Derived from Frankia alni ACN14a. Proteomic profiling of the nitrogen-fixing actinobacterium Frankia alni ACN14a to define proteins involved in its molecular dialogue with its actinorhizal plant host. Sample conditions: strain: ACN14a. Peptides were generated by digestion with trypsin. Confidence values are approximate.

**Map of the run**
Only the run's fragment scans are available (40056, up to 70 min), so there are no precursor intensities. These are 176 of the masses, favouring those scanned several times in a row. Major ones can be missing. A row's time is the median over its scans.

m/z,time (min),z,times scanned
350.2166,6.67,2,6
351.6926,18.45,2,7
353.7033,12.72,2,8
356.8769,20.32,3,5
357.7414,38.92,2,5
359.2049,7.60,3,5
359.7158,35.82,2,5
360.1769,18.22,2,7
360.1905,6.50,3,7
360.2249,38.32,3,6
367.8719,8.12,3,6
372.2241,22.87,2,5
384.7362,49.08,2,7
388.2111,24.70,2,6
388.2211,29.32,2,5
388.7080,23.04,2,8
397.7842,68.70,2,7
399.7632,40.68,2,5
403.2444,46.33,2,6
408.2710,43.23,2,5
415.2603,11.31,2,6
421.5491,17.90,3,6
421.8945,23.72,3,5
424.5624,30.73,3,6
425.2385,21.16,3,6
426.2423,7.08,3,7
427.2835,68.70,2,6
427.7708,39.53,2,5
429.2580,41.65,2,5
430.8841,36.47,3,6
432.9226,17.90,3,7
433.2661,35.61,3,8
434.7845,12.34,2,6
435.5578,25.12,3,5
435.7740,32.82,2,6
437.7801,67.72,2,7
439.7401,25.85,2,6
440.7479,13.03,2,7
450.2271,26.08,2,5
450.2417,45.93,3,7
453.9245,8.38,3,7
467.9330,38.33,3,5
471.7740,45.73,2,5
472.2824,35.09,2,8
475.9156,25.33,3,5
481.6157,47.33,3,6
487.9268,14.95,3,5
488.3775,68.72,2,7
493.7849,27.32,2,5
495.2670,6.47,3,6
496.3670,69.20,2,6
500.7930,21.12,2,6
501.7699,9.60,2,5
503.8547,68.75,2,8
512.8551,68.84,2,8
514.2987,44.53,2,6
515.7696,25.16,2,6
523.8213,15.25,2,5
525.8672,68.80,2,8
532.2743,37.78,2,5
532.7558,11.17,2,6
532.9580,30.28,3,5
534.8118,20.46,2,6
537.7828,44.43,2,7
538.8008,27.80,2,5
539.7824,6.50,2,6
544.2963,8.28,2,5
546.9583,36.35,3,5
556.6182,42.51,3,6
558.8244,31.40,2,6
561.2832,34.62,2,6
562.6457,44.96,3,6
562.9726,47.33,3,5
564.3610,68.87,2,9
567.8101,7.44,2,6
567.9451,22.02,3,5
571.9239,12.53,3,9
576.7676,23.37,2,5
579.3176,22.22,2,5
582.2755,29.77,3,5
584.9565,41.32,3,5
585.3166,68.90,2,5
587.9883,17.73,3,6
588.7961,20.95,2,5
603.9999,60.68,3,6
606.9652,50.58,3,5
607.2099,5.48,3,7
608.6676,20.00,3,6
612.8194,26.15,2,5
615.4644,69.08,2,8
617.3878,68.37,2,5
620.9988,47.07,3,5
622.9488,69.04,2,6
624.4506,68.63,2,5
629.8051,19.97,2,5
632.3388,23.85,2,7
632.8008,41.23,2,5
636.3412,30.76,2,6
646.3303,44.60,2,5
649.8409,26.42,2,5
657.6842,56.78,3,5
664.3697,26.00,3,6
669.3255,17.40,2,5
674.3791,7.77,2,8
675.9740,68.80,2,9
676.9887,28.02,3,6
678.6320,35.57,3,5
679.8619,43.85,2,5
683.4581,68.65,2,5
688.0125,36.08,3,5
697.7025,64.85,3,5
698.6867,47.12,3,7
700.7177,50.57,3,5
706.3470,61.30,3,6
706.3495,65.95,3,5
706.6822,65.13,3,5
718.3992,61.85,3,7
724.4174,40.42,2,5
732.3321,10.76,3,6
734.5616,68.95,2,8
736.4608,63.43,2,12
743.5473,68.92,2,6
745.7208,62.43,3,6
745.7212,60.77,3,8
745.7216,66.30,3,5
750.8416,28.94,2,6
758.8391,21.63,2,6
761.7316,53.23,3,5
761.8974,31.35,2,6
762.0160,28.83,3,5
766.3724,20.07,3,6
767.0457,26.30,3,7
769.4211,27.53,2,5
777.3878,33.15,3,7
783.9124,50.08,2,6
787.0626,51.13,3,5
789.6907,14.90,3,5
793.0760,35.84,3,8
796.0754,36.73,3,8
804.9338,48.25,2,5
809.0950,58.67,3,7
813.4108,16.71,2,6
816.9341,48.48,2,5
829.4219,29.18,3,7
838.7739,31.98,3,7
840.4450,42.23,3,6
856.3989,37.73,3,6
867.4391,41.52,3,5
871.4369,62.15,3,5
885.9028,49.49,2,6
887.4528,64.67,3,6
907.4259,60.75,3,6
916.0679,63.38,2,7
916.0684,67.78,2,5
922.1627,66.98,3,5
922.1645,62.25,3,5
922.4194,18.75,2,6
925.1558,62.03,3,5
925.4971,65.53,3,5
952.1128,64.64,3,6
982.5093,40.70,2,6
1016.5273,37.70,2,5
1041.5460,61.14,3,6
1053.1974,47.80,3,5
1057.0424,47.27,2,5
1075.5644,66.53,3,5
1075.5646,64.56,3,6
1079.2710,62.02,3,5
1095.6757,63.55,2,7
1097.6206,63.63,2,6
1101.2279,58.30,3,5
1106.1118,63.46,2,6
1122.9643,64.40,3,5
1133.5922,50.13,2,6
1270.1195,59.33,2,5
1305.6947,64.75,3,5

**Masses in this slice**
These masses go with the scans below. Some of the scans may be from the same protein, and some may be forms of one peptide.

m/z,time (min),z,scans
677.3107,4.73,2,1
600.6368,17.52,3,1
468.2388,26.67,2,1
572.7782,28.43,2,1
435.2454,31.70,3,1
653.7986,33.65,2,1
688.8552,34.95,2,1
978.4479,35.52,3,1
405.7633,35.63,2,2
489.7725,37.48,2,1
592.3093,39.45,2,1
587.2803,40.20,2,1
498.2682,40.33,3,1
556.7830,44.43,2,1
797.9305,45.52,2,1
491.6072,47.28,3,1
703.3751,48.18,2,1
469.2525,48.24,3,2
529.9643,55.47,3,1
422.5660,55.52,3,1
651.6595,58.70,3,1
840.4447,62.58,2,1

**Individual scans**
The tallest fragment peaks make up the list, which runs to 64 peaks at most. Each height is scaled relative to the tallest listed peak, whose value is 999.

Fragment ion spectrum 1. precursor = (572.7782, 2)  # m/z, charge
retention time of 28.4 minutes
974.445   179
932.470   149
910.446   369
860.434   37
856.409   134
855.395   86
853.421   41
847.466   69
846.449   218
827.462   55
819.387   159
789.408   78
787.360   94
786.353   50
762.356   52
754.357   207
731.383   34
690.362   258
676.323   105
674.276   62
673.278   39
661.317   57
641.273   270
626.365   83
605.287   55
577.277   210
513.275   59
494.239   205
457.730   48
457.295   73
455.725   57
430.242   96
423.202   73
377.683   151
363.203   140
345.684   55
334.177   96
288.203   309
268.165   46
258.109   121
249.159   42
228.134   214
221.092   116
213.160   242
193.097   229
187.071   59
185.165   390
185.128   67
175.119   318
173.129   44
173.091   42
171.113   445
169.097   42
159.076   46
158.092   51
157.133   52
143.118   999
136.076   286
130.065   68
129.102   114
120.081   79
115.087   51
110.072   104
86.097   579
Putative IDs:
- AVGYLM[Oxidation]ATM[Oxidation]R (99%)
Peak assignments:
- 86.10: immonium L/I
- 136.08: immonium Y
- 143.12: a2
- 158.09: y1-NH3
- 171.11: b2
- 173.09: AT internal
- 175.12: y1
- 193.10: GY-CO internal
- 221.09: GY internal
- 228.13: b3
- 334.18: GYL internal
- 345.68: y6-CH4SO^2
- 377.68: y6^2
- 423.20: y3
- 430.24: y4-CH4SO
- 494.24: y4
- 577.28: y5-CH4SO
- 641.27: y5
- 690.36: y6-CH4SO
- 754.36: y6
- 853.42: y7-CH4SO
- 910.45: y8-CH4SO
- 974.45: y8

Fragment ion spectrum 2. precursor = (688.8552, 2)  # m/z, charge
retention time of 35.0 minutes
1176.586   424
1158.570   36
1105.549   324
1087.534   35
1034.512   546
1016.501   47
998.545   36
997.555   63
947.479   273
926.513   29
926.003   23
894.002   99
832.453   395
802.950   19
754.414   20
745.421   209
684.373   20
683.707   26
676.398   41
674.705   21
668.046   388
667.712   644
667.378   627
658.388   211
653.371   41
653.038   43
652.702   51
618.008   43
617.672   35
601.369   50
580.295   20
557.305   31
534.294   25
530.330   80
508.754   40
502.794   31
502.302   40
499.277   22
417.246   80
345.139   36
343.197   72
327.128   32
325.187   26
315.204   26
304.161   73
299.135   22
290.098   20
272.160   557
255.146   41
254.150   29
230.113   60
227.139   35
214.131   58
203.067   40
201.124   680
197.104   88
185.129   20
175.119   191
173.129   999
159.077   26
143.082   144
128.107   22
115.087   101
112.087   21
Putative IDs:
- SIAASDSSGALLER (99%)
Peak assignments:
- 112.09: immonium R-NH3
- 115.09: AA-CO internal
- 143.08: AA internal
- 159.08: AS internal
- 173.13: a2
- 175.12: y1
- 185.13: IA internal
- 201.12: b2
- 203.07: SD internal
- 230.11: AAS internal
- 254.15: b3-H2O
- 272.16: b3
- 290.10: SDS internal
- 304.16: y2
- 315.20: a4
- 325.19: b4-H2O
- 343.20: b4
- 345.14: AASD internal
- 417.25: y3
- 508.75: y10-H2O^2
- 530.33: y4
- 601.37: y5
- 658.39: y6
- 745.42: y7
- 832.45: y8
- 947.48: y9
- 1016.50: y10-H2O
- 1034.51: y10
- 1087.53: y11-H2O
- 1105.55: y11
- 1158.57: y12-H2O
- 1176.59: y12

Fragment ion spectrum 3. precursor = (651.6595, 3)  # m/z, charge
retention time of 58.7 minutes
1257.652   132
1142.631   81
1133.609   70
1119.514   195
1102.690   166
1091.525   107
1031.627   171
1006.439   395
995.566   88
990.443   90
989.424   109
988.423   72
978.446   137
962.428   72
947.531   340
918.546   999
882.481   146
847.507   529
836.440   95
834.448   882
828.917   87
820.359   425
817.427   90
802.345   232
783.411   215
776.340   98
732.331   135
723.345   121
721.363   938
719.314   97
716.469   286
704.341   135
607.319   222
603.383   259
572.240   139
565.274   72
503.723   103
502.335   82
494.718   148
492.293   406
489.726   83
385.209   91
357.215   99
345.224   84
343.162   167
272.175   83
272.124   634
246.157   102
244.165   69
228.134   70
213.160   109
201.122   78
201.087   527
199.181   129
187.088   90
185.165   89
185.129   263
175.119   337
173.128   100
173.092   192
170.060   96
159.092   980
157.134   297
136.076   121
Putative IDs:
- QGRDDFTWLINDFVAR (99%)
Peak assignments:
- 159.09: immonium W
- 175.12: y1
- 228.13: IN internal
- 246.16: y2
- 343.16: IND internal
- 345.22: y3
- 492.29: y4
- 494.72: b8-H2O^2
- 503.72: b8^2
- 572.24: b5
- 607.32: y5
- 704.34: y6-NH3
- 719.31: b6
- 721.36: y6
- 802.35: b7-H2O
- 817.43: y7-NH3
- 820.36: b7
- 834.45: y7
- 947.53: y8
- 978.45: a8
- 988.42: b8-H2O
- 1006.44: b8
- 1091.53: a9
- 1119.51: b9
- 1133.61: y9
Probable second peptide in the scan: AEAIAMITTLLR (2+), giving b2 201.09, b3 272.12, b4 385.21, y4 502.34, y5 603.38, y6 716.47, y7 847.51, y8 918.55, y9 1031.63

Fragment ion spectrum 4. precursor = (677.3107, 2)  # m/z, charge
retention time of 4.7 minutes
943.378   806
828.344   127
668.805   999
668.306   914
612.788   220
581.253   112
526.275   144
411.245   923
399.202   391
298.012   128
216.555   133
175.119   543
Putative IDs:
- EQSPDRDDHVR (99%)
Peak assignments:
- 175.12: y1
- 399.20: y6^2
- 411.25: y3
- 526.28: y4
- 581.25: b10-H2O^2
- 612.79: y10^2
- 668.31: precursor-H2O^2
- 668.81: precursor-NH3^2
- 828.34: b7
- 943.38: b8

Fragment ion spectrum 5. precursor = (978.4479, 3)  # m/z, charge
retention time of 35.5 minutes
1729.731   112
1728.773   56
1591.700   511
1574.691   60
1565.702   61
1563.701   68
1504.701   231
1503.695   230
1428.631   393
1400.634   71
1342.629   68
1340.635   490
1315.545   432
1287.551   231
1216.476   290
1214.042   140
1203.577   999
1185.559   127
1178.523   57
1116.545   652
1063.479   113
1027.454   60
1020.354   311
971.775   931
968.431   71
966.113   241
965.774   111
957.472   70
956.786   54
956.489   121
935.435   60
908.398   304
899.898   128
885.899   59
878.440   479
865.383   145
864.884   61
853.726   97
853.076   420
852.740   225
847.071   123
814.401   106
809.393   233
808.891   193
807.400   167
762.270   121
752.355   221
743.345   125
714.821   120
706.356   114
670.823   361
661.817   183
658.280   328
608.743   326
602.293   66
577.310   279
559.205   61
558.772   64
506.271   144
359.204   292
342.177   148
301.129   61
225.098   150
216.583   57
Putative IDs: unknown
Several fragments fit a peptide of similar m/z: EMDDRDEEPVVIYHSHTATEAFPSR (3+), giving y3 359.20, y4 506.27, y5 577.31, y6 706.36, b6 762.27, y7 807.40, y8 878.44, b8 1020.35, y10 1116.55, y11 1203.58, b10 1216.48, b11 1315.55, y12 1340.64, b12 1428.63, y13 1503.70, b13 1591.70

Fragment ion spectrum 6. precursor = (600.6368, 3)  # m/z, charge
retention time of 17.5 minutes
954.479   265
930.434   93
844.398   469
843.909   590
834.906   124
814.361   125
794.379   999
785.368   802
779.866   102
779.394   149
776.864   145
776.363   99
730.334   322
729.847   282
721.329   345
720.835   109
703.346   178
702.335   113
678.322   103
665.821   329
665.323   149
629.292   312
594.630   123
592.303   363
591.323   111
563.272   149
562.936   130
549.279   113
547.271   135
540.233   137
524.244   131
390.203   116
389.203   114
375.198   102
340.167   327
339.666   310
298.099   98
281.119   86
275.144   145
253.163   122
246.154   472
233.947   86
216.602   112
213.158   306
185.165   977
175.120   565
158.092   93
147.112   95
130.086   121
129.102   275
Putative IDs: none found

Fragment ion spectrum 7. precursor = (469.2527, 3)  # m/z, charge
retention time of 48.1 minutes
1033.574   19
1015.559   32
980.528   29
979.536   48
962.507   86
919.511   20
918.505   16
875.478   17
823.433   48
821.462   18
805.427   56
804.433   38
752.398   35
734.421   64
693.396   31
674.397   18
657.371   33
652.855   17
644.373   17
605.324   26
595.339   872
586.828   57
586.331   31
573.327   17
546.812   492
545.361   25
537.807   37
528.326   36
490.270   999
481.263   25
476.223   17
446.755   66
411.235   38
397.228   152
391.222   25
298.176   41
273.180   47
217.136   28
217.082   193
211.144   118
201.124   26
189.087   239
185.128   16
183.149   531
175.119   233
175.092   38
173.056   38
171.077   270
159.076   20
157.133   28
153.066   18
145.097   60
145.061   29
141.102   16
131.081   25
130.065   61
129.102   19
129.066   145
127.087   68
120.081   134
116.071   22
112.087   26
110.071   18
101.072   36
Putative IDs:
- TDPISAFETLRR (99%)
Peak assignments:
- 112.09: immonium R-NH3
- 120.08: immonium F
- 131.08: SA-CO internal
- 159.08: SA internal
- 175.12: y1
- 183.15: PI-CO internal
- 189.09: a2
- 201.12: IS internal
- 211.14: PI internal
- 217.08: b2
- 273.18: y4^2
- 298.18: PIS internal
- 397.23: y10^3
- 411.24: y6^2
- 446.76: y7^2
- 481.26: y8-H2O^2
- 490.27: y8^2
- 528.33: y4-NH3
- 537.81: y9-H2O^2
- 546.81: y9^2
- 586.33: y10-H2O^2
- 586.83: y10-NH3^2
- 595.34: y10^2
- 652.86: y11^2
- 657.37: y5-NH3
- 674.40: y5
- 804.43: y6-NH3
- 821.46: y6
- 875.48: y7-NH3
- 962.51: y8-NH3
- 979.54: y8

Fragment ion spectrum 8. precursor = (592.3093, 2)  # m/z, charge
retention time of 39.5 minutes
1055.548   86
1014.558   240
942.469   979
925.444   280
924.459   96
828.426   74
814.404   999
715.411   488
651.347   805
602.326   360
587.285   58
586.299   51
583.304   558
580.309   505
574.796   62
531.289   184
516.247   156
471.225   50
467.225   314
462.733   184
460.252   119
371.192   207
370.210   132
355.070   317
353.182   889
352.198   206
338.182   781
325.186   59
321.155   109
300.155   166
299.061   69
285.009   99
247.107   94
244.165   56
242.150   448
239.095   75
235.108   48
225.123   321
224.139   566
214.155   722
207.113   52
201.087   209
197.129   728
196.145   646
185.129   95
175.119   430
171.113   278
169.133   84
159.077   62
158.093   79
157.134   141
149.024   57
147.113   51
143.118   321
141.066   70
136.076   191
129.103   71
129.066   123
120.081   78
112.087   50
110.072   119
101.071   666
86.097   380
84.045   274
Putative IDs:
- QLQYALEYR (99%)
Peak assignments:
- 84.05: immonium E-H2O
- 86.10: immonium L/I
- 101.07: a1
- 112.09: immonium R-NH3
- 136.08: immonium Y
- 157.13: AL-CO internal
- 158.09: y1-NH3
- 175.12: y1
- 185.13: AL internal
- 207.11: YA-CO internal
- 214.16: a2
- 224.14: b2-H2O
- 225.12: b2-NH3
- 235.11: YA internal
- 242.15: b2
- 321.16: y2-NH3
- 338.18: y2
- 352.20: b3-H2O
- 353.18: b3-NH3
- 370.21: b3
- 462.73: y7-H2O^2
- 467.23: y3
- 516.25: b4-NH3
- 580.31: y4
- 583.30: precursor-H2O^2
- 586.30: b5-H2O
- 587.29: b5-NH3
- 651.35: y5
- 814.40: y6
- 828.43: b7-H2O
- 924.46: y7-H2O
- 925.44: y7-NH3
- 942.47: y7
- 1055.55: y8
Probable second peptide in the scan: AVAEVIAAGVER (2+), giving b2 171.11, b4 371.19, y4 460.25, y5 531.29, y6 602.33, y7 715.41, y10 1014.56

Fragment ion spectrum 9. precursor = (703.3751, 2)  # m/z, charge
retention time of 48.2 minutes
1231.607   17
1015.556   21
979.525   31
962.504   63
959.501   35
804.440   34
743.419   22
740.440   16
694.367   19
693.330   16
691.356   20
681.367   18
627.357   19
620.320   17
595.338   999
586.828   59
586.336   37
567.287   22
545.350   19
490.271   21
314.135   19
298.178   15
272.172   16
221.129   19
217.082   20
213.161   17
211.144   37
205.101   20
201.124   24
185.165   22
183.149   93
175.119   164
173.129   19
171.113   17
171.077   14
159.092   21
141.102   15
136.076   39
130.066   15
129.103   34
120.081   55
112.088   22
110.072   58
Same neutral mass as scan 7, at another charge and at about the same time. Shared peaks include scan 7's b2, y1, y8, y8^2 and y10^2.
Putative IDs:
- TDPISAFETLRR (90%)
Peak assignments:
- 112.09: immonium R-NH3
- 120.08: immonium F
- 173.13: IS-CO internal
- 175.12: y1
- 183.15: PI-CO internal
- 201.12: IS internal
- 211.14: PI internal
- 217.08: b2
- 298.18: PIS internal
- 314.14: b3
- 490.27: y8^2
- 545.35: y4
- 586.34: y10-H2O^2
- 586.83: y10-NH3^2
- 595.34: y10^2
- 694.37: precursor-H2O^2
- 804.44: y6-NH3
- 962.50: y8-NH3
- 979.53: y8

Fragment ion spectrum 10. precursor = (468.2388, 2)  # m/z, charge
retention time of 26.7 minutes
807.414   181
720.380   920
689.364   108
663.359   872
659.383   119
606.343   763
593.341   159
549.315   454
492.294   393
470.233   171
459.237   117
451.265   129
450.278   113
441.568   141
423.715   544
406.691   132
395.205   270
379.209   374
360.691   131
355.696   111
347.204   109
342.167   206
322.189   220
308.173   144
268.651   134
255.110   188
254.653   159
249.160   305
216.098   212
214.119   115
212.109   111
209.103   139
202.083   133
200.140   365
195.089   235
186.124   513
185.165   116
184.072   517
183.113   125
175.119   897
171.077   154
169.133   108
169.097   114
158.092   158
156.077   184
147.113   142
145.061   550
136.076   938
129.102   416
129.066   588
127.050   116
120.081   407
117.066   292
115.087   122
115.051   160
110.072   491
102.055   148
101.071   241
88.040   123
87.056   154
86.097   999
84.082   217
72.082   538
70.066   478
Putative IDs:
- AGSGGGGGLFR (99%)
Peak assignments:
- 86.10: immonium L/I
- 87.06: GG-CO internal
- 101.07: a2
- 115.05: GG internal
- 117.07: GS-CO internal
- 120.08: immonium F
- 127.05: GS-H2O internal
- 129.07: b2
- 145.06: GS internal
- 158.09: y1-NH3
- 175.12: y1
- 184.07: GSG-H2O internal
- 202.08: GSG internal
- 216.10: b3
- 255.11: b4-H2O
- 322.19: y2
- 360.69: y8^2
- 395.21: y9-H2O^2
- 423.72: y10-H2O^2
- 459.24: precursor-H2O^2
- 492.29: y4
- 549.32: y5
- 606.34: y6
- 663.36: y7
- 720.38: y8
- 807.41: y9

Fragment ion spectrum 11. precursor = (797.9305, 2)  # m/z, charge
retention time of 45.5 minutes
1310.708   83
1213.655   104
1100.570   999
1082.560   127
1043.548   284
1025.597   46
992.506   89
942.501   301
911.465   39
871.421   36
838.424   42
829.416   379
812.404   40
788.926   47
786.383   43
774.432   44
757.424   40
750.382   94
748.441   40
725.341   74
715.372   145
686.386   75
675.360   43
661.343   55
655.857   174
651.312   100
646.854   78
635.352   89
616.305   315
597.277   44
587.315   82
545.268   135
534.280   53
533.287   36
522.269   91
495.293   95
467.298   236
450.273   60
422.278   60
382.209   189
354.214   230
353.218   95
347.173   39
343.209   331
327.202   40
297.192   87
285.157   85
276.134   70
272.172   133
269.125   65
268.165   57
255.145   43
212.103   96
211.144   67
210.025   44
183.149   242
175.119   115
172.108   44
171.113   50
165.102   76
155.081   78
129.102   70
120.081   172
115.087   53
Putative IDs:
- LGGGPIGTLNVASDAPR (99%)
Peak assignments:
- 155.08: GP internal
- 171.11: b2
- 175.12: y1
- 183.15: PI-CO internal
- 211.14: PI internal
- 212.10: GGP internal
- 255.15: y2-NH3
- 268.17: GPI internal
- 269.13: GGGP internal
- 272.17: y2
- 285.16: b4
- 327.20: LNV internal
- 343.21: y3
- 354.21: a5
- 382.21: b5
- 467.30: a6
- 495.29: b6
- 545.27: y5
- 616.31: y6
- 635.35: b8-H2O
- 646.85: y13-H2O^2
- 655.86: y13^2
- 675.36: y14-H2O^2
- 715.37: y7
- 748.44: b9-H2O
- 788.93: precursor-H2O^2
- 829.42: y8
- 942.50: y9
- 1043.55: y10
- 1082.56: y11-H2O
- 1100.57: y11
- 1213.66: y12
- 1310.71: y13

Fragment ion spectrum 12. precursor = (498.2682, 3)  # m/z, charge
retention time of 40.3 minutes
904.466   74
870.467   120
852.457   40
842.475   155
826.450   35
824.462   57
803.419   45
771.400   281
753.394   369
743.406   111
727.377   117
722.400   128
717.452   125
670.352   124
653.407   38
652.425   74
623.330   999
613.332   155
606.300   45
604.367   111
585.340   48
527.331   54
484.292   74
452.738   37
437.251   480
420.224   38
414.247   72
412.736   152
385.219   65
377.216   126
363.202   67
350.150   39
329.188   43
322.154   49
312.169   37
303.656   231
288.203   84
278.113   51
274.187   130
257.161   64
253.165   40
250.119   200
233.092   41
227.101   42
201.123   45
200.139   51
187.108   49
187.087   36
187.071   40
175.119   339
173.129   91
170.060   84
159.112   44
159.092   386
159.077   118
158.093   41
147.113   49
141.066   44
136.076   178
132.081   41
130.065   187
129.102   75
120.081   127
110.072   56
Putative IDs:
- LRDVEGTVWYVR (99%)
Peak assignments:
- 136.08: immonium Y
- 141.07: GT-H2O internal
- 158.09: y1-NH3
- 159.08: GT internal
- 159.09: immonium W
- 173.13: TV-CO internal
- 175.12: y1
- 187.07: EG internal
- 201.12: TV internal
- 253.17: b2-NH3
- 257.16: y2-NH3
- 274.19: y2
- 303.66: y4-NH3^2
- 312.17: y4^2
- 322.15: WY-CO internal
- 350.15: WY internal
- 385.22: b3
- 420.22: y3-NH3
- 437.25: y3
- 484.29: b4
- 585.34: a5
- 606.30: y4-NH3
- 613.33: b5
- 623.33: y4
- 670.35: b6
- 722.40: y5
- 743.41: a7
- 753.39: b7-H2O
- 771.40: b7
- 842.48: a8
- 852.46: b8-H2O
- 870.47: b8

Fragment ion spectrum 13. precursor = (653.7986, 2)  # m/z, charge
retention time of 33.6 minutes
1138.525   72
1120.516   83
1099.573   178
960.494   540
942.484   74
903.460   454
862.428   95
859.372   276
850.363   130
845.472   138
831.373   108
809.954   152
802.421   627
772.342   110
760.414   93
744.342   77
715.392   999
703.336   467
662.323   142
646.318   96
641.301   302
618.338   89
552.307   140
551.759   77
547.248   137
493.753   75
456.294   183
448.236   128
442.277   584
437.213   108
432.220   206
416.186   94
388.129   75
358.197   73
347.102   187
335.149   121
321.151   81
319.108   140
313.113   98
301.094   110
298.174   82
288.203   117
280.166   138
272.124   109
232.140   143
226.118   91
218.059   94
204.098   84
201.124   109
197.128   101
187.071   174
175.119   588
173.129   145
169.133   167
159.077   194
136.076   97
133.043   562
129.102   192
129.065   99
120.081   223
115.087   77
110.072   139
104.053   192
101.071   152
Putative IDs:
- DAC[Carbamidomethyl]GTSPGLLC[Carbamidomethyl]R (99%)
Peak assignments:
- 133.04: immonium C(cam)
- 159.08: a2
- 175.12: y1
- 187.07: b2
- 218.06: C[Carbamidomethyl]G internal
- 319.11: a3
- 335.15: y2
- 347.10: b3
- 358.20: y6^2
- 448.24: y3
- 551.76: y10-H2O^2
- 618.34: y5
- 715.39: y6
- 802.42: y7
- 859.37: b9
- 903.46: y8
- 942.48: y9-H2O
- 960.49: y9
- 1120.52: y10

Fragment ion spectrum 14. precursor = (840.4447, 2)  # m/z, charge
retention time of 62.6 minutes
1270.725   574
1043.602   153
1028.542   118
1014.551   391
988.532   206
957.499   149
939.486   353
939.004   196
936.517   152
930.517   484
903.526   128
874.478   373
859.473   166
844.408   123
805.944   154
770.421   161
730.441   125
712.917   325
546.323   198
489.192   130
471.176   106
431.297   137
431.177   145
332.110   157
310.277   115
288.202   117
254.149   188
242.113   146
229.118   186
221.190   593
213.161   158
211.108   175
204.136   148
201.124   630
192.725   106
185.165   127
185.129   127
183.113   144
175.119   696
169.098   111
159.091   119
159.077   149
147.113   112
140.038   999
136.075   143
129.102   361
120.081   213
Putative IDs: not identified

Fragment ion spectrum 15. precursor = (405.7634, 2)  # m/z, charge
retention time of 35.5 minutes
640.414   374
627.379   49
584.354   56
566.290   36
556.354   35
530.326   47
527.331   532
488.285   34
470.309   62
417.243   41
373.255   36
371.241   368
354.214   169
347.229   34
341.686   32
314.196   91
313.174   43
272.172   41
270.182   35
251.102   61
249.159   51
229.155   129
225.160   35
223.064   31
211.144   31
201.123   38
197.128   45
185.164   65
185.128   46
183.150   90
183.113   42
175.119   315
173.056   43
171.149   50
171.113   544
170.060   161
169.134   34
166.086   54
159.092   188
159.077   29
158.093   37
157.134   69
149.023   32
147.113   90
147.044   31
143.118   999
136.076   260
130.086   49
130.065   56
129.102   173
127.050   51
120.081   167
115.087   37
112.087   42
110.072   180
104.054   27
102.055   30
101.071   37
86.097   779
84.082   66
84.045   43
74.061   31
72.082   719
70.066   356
Putative IDs:
- AVLGVPVR (99%)
Peak assignments:
- 70.07: immonium P
- 72.08: immonium V
- 86.10: immonium L/I
- 112.09: immonium R-NH3
- 143.12: a2
- 158.09: y1-NH3
- 169.13: VP-CO internal
- 171.11: b2
- 175.12: y1
- 197.13: VP internal
- 270.18: VLG internal
- 354.21: y3-NH3
- 371.24: y3
- 470.31: y4
- 527.33: y5
- 640.41: y6

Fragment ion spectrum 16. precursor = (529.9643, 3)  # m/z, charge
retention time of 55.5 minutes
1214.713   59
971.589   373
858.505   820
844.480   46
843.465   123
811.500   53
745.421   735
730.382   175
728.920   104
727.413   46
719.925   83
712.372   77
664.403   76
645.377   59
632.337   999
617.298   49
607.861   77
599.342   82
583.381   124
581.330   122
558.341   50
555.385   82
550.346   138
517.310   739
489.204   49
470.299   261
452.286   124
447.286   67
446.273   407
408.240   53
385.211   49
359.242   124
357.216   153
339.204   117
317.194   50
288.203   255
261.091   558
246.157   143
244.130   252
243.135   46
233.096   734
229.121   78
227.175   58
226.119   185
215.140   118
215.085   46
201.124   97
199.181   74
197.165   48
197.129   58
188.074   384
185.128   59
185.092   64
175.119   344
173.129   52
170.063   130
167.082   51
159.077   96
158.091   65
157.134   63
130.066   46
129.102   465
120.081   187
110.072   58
Putative IDs:
- MEIDKLLLDASLAR (99%)
Peak assignments:
- 157.13: LA-CO internal
- 158.09: y1-NH3
- 159.08: AS internal
- 173.13: SL-CO internal
- 175.12: y1
- 185.13: LA internal
- 199.18: LL-CO internal
- 201.12: SL internal
- 215.14: EI-CO internal
- 227.18: LL internal
- 229.12: ID internal
- 233.10: a2
- 243.14: EI internal
- 244.13: DK internal
- 246.16: y2
- 261.09: b2
- 357.22: IDK internal
- 359.24: y3
- 446.27: y4
- 470.30: IDKL internal
- 489.20: b4
- 517.31: y5
- 550.35: y10^2
- 599.34: y11-NH3^2
- 607.86: y11^2
- 617.30: b5
- 632.34: y6
- 664.40: y12^2
- 712.37: b6-H2O
- 719.93: y13-H2O^2
- 727.41: y7-H2O
- 728.92: y13^2
- 730.38: b6
- 745.42: y7
- 843.47: b7
- 858.51: y8
- 971.59: y9
- 1214.71: y11

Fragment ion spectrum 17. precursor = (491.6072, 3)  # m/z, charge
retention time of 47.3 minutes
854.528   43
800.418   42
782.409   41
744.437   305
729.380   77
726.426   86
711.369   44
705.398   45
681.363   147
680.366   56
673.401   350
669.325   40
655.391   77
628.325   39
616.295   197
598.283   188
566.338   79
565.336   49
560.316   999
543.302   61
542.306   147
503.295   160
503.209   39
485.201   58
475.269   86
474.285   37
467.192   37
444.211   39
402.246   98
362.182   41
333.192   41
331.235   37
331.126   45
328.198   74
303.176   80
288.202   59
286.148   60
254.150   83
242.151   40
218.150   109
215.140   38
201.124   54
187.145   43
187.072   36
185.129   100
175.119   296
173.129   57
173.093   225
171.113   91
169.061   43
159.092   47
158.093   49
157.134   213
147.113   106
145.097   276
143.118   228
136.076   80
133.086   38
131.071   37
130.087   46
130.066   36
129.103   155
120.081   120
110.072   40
Putative IDs:
- TALSDAGIALGTVQR (99%)
Peak assignments:
- 143.12: GI-CO internal
- 145.10: a2
- 157.13: AL-CO internal
- 158.09: y1-NH3
- 171.11: GI internal
- 173.09: b2
- 173.13: LS-CO internal
- 175.12: y1
- 185.13: AL internal
- 187.07: DA internal
- 201.12: LS internal
- 242.15: AGI internal
- 286.15: y2-NH3
- 303.18: y2
- 328.20: y6-H2O^2
- 331.13: SDAG internal
- 402.25: y3
- 503.30: y4
- 542.31: y5-H2O
- 560.32: y5
- 598.28: b7-H2O
- 616.30: b7
- 655.39: y6-H2O
- 673.40: y6
- 711.37: b8-H2O
- 726.43: y7-H2O
- 729.38: b8
- 744.44: y7
- 782.41: b9-H2O
- 800.42: b9

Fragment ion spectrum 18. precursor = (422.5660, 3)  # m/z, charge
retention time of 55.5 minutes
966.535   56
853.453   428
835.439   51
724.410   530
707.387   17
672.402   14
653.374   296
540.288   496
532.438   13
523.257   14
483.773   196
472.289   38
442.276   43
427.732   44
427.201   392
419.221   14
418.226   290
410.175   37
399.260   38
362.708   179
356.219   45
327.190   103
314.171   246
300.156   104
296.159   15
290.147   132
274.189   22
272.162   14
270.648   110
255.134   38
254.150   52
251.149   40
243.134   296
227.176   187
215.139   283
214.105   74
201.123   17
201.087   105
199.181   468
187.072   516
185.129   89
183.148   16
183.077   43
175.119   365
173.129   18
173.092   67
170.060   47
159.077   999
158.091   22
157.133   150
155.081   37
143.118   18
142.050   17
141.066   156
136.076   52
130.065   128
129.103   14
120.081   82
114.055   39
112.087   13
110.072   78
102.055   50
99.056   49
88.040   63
Putative IDs:
- DALLEALLHDR (99%)
Peak assignments:
- 88.04: a1
- 102.06: immonium E
- 110.07: immonium H
- 112.09: immonium R-NH3
- 157.13: AL-CO internal
- 158.09: y1-NH3
- 159.08: a2
- 173.09: EA-CO internal
- 175.12: y1
- 183.08: EA-H2O internal
- 185.13: AL internal
- 187.07: b2
- 199.18: LL-CO internal
- 201.09: EA internal
- 214.11: y3^2
- 215.14: LE-CO internal
- 227.18: LL internal
- 243.13: LE internal
- 251.15: LH internal
- 270.65: y4^2
- 272.16: a3
- 290.15: y2
- 296.16: LEA-H2O internal
- 300.16: b3
- 314.17: LEA internal
- 327.19: y5^2
- 356.22: LLE internal
- 362.71: y6^2
- 410.18: y3-NH3
- 418.23: y7-H2O^2
- 427.20: y3
- 483.77: y8^2
- 523.26: y4-NH3
- 540.29: y4
- 653.37: y5
- 707.39: y6-NH3
- 724.41: y6
- 835.44: y7-H2O
- 853.45: y7
- 966.54: y8

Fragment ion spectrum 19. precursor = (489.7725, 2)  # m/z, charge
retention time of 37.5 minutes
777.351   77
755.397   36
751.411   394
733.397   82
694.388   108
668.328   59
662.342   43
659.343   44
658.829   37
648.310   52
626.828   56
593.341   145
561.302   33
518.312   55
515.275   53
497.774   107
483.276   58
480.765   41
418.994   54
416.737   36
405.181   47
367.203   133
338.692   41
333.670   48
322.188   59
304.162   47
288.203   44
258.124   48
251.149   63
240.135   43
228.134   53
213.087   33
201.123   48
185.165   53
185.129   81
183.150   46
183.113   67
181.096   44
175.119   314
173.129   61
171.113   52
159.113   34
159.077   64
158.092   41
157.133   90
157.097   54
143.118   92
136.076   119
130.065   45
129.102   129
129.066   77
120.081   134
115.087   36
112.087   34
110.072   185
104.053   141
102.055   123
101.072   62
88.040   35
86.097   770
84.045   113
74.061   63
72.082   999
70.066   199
Putative IDs:
- AGVGTGTLFR (99%)
Peak assignments:
- 72.08: immonium V
- 74.06: immonium T
- 86.10: immonium L/I
- 101.07: a2
- 112.09: immonium R-NH3
- 120.08: immonium F
- 129.07: b2
- 129.10: GV-CO internal
- 157.10: GV internal
- 158.09: y1-NH3
- 159.08: GT internal
- 175.12: y1
- 228.13: b3
- 322.19: y2
- 338.69: y6-H2O^2
- 367.20: y7-H2O^2
- 416.74: y8-H2O^2
- 480.77: precursor-H2O^2
- 518.31: y4-H2O
- 593.34: y5
- 694.39: y6
- 733.40: y7-H2O
- 751.41: y7

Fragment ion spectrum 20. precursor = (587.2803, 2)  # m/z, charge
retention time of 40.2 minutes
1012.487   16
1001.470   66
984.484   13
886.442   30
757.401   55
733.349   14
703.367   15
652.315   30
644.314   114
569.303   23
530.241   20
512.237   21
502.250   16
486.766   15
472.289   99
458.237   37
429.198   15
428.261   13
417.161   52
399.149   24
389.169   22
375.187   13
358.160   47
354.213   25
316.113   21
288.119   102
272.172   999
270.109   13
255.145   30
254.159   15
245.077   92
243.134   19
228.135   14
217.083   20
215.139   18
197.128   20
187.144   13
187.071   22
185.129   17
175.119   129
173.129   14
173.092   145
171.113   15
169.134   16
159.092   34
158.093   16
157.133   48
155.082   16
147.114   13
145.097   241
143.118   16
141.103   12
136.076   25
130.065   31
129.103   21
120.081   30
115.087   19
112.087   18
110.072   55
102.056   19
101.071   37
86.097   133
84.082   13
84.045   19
Putative IDs:
- TADELWADPR (99%)
Peak assignments:
- 84.05: immonium E-H2O
- 86.10: immonium L/I
- 102.06: immonium E
- 112.09: immonium R-NH3
- 145.10: a2
- 155.08: b2-H2O
- 158.09: y1-NH3
- 159.09: immonium W
- 173.09: b2
- 175.12: y1
- 187.07: AD internal
- 215.14: EL-CO internal
- 217.08: DE-CO internal
- 243.13: EL internal
- 245.08: DE internal
- 255.15: y2-NH3
- 270.11: b3-H2O
- 272.17: y2
- 288.12: b3
- 316.11: ADE internal
- 358.16: DEL internal
- 389.17: a4
- 399.15: b4-H2O
- 417.16: b4
- 429.20: ADEL internal
- 458.24: y4
- 502.25: a5
- 512.24: b5-H2O
- 530.24: b5
- 644.31: y5
- 757.40: y6
- 886.44: y7
- 1001.47: y8

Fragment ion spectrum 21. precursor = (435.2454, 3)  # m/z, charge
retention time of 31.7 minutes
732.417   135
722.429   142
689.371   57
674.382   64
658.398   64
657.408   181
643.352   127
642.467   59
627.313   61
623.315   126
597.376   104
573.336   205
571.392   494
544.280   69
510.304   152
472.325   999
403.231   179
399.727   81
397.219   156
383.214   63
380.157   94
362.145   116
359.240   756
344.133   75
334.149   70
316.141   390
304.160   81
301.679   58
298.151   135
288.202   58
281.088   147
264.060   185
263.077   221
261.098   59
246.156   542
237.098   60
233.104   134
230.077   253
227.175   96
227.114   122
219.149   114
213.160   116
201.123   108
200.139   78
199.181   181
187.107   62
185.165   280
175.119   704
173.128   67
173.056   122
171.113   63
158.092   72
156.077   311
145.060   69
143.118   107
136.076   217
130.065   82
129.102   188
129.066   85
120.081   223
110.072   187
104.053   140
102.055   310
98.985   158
Putative IDs:
- LDKSSVTGLVER (85%)
Peak assignments:
- 102.06: immonium E
- 158.09: y1-NH3
- 175.12: y1
- 201.12: a2
- 304.16: y2
- 403.23: y3
- 573.34: y5
- 674.38: y6

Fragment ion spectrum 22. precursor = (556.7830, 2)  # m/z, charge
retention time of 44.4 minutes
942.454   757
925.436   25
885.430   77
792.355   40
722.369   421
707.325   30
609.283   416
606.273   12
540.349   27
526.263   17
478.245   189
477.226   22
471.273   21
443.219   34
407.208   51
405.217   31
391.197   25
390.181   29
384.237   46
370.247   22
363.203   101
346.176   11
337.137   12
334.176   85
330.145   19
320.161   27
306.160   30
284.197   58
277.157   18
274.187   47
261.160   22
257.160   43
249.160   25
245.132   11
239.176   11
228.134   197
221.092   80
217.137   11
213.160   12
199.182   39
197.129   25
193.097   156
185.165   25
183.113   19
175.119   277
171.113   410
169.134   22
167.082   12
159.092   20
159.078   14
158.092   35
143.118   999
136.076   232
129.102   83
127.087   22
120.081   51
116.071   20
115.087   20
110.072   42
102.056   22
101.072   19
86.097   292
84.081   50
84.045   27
Against scan 1, this peptide measures about 31.99 Da lighter. The peaks in common include that scan's b2, b3 and y1. Moved by the same mass: scan 1's y5 to 609.28, y6 to 722.37, y8 to 942.45.
Putative IDs:
- AVGYLMATMR (99%)
Peak assignments:
- 86.10: immonium L/I
- 136.08: immonium Y
- 143.12: a2
- 158.09: y1-NH3
- 171.11: b2
- 175.12: y1
- 193.10: GY-CO internal
- 217.14: LM-CO internal
- 221.09: GY internal
- 228.13: b3
- 245.13: LM internal
- 306.16: y2
- 320.16: VGY internal
- 334.18: GYL internal
- 363.20: a4
- 390.18: y3-NH3
- 391.20: b4
- 407.21: y3
- 443.22: y7^2
- 478.25: y4
- 609.28: y5
- 722.37: y6
- 885.43: y7
- 925.44: y8-NH3
- 942.45: y8

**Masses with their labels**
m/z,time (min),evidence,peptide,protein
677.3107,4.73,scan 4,EQSPDRDDHVR,TetR-family transcriptional regulator (Q0RU31)
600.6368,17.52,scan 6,not assigned,-
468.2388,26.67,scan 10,AGSGGGGGLFR,Mechanosensitive ion channel protein (Q0RPN1)
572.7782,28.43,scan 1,AVGYLM[Oxidation]ATM[Oxidation]R,Transcriptional activator protein traR (Q0RBE3)
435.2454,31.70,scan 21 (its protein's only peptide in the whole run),LDKSSVTGLVER,Transcriptional regulator (Q0RSC2) (rests on one peptide)
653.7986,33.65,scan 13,DAC[Carbamidomethyl]GTSPGLLC[Carbamidomethyl]R,Mechanosensitive ion channel protein (Q0RPN1)
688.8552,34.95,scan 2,SIAASDSSGALLER,Transcriptional activator protein traR (Q0RBE3)
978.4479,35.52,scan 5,not assigned,-
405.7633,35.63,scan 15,AVLGVPVR,Transcriptional activator protein traR (Q0RBE3)
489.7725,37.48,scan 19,AGVGTGTLFR,TetR-family transcriptional regulator (Q0RU31)
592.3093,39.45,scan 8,QLQYALEYR,Transcriptional activator protein traR (Q0RBE3)
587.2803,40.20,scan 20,TADELWADPR,Mechanosensitive ion channel protein (Q0RPN1)
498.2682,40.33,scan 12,LRDVEGTVWYVR,Mechanosensitive ion channel protein (Q0RPN1)
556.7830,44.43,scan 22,AVGYLMATMR,Transcriptional activator protein traR (Q0RBE3)
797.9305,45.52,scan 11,LGGGPIGTLNVASDAPR,Transcriptional activator protein traR (Q0RBE3)
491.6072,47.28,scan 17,TALSDAGIALGTVQR,Mechanosensitive ion channel protein (Q0RPN1)
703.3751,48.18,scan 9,TDPISAFETLRR,Transcriptional activator protein traR (Q0RBE3)
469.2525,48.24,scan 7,TDPISAFETLRR,Transcriptional activator protein traR (Q0RBE3)
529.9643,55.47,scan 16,MEIDKLLLDASLAR,Transcriptional activator protein traR (Q0RBE3)
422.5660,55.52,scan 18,DALLEALLHDR,TetR-family transcriptional regulator (Q0RU31)
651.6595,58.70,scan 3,QGRDDFTWLINDFVAR,Roadblock/LAMTOR2 domain-containing protein (Q0RPR6)
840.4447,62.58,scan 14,not assigned,-

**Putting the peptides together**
- Scans 1, 2, 7, 8, 9, 11, 15, 16 and 22: 7 peptides of Transcriptional activator protein traR (FRAAL6620, Q0RBE3). These scans cover residues 1-14, 58-71, 116-140, 176-184 and 190-211 of its 234 residues.
- Scans 4, 18 and 19: 3 peptides of TetR-family transcriptional regulator (FRAAL0235, Q0RU31). These scans cover residues 47-56, 62-72 and 170-180 of its 214 residues.
- Scans 10, 12, 13, 17 and 20: 5 peptides of Mechanosensitive ion channel protein (FRAAL1849, Q0RPN1). These scans cover residues 70-81, 131-141, 259-270, 309-318 and 366-380 of its 430 residues.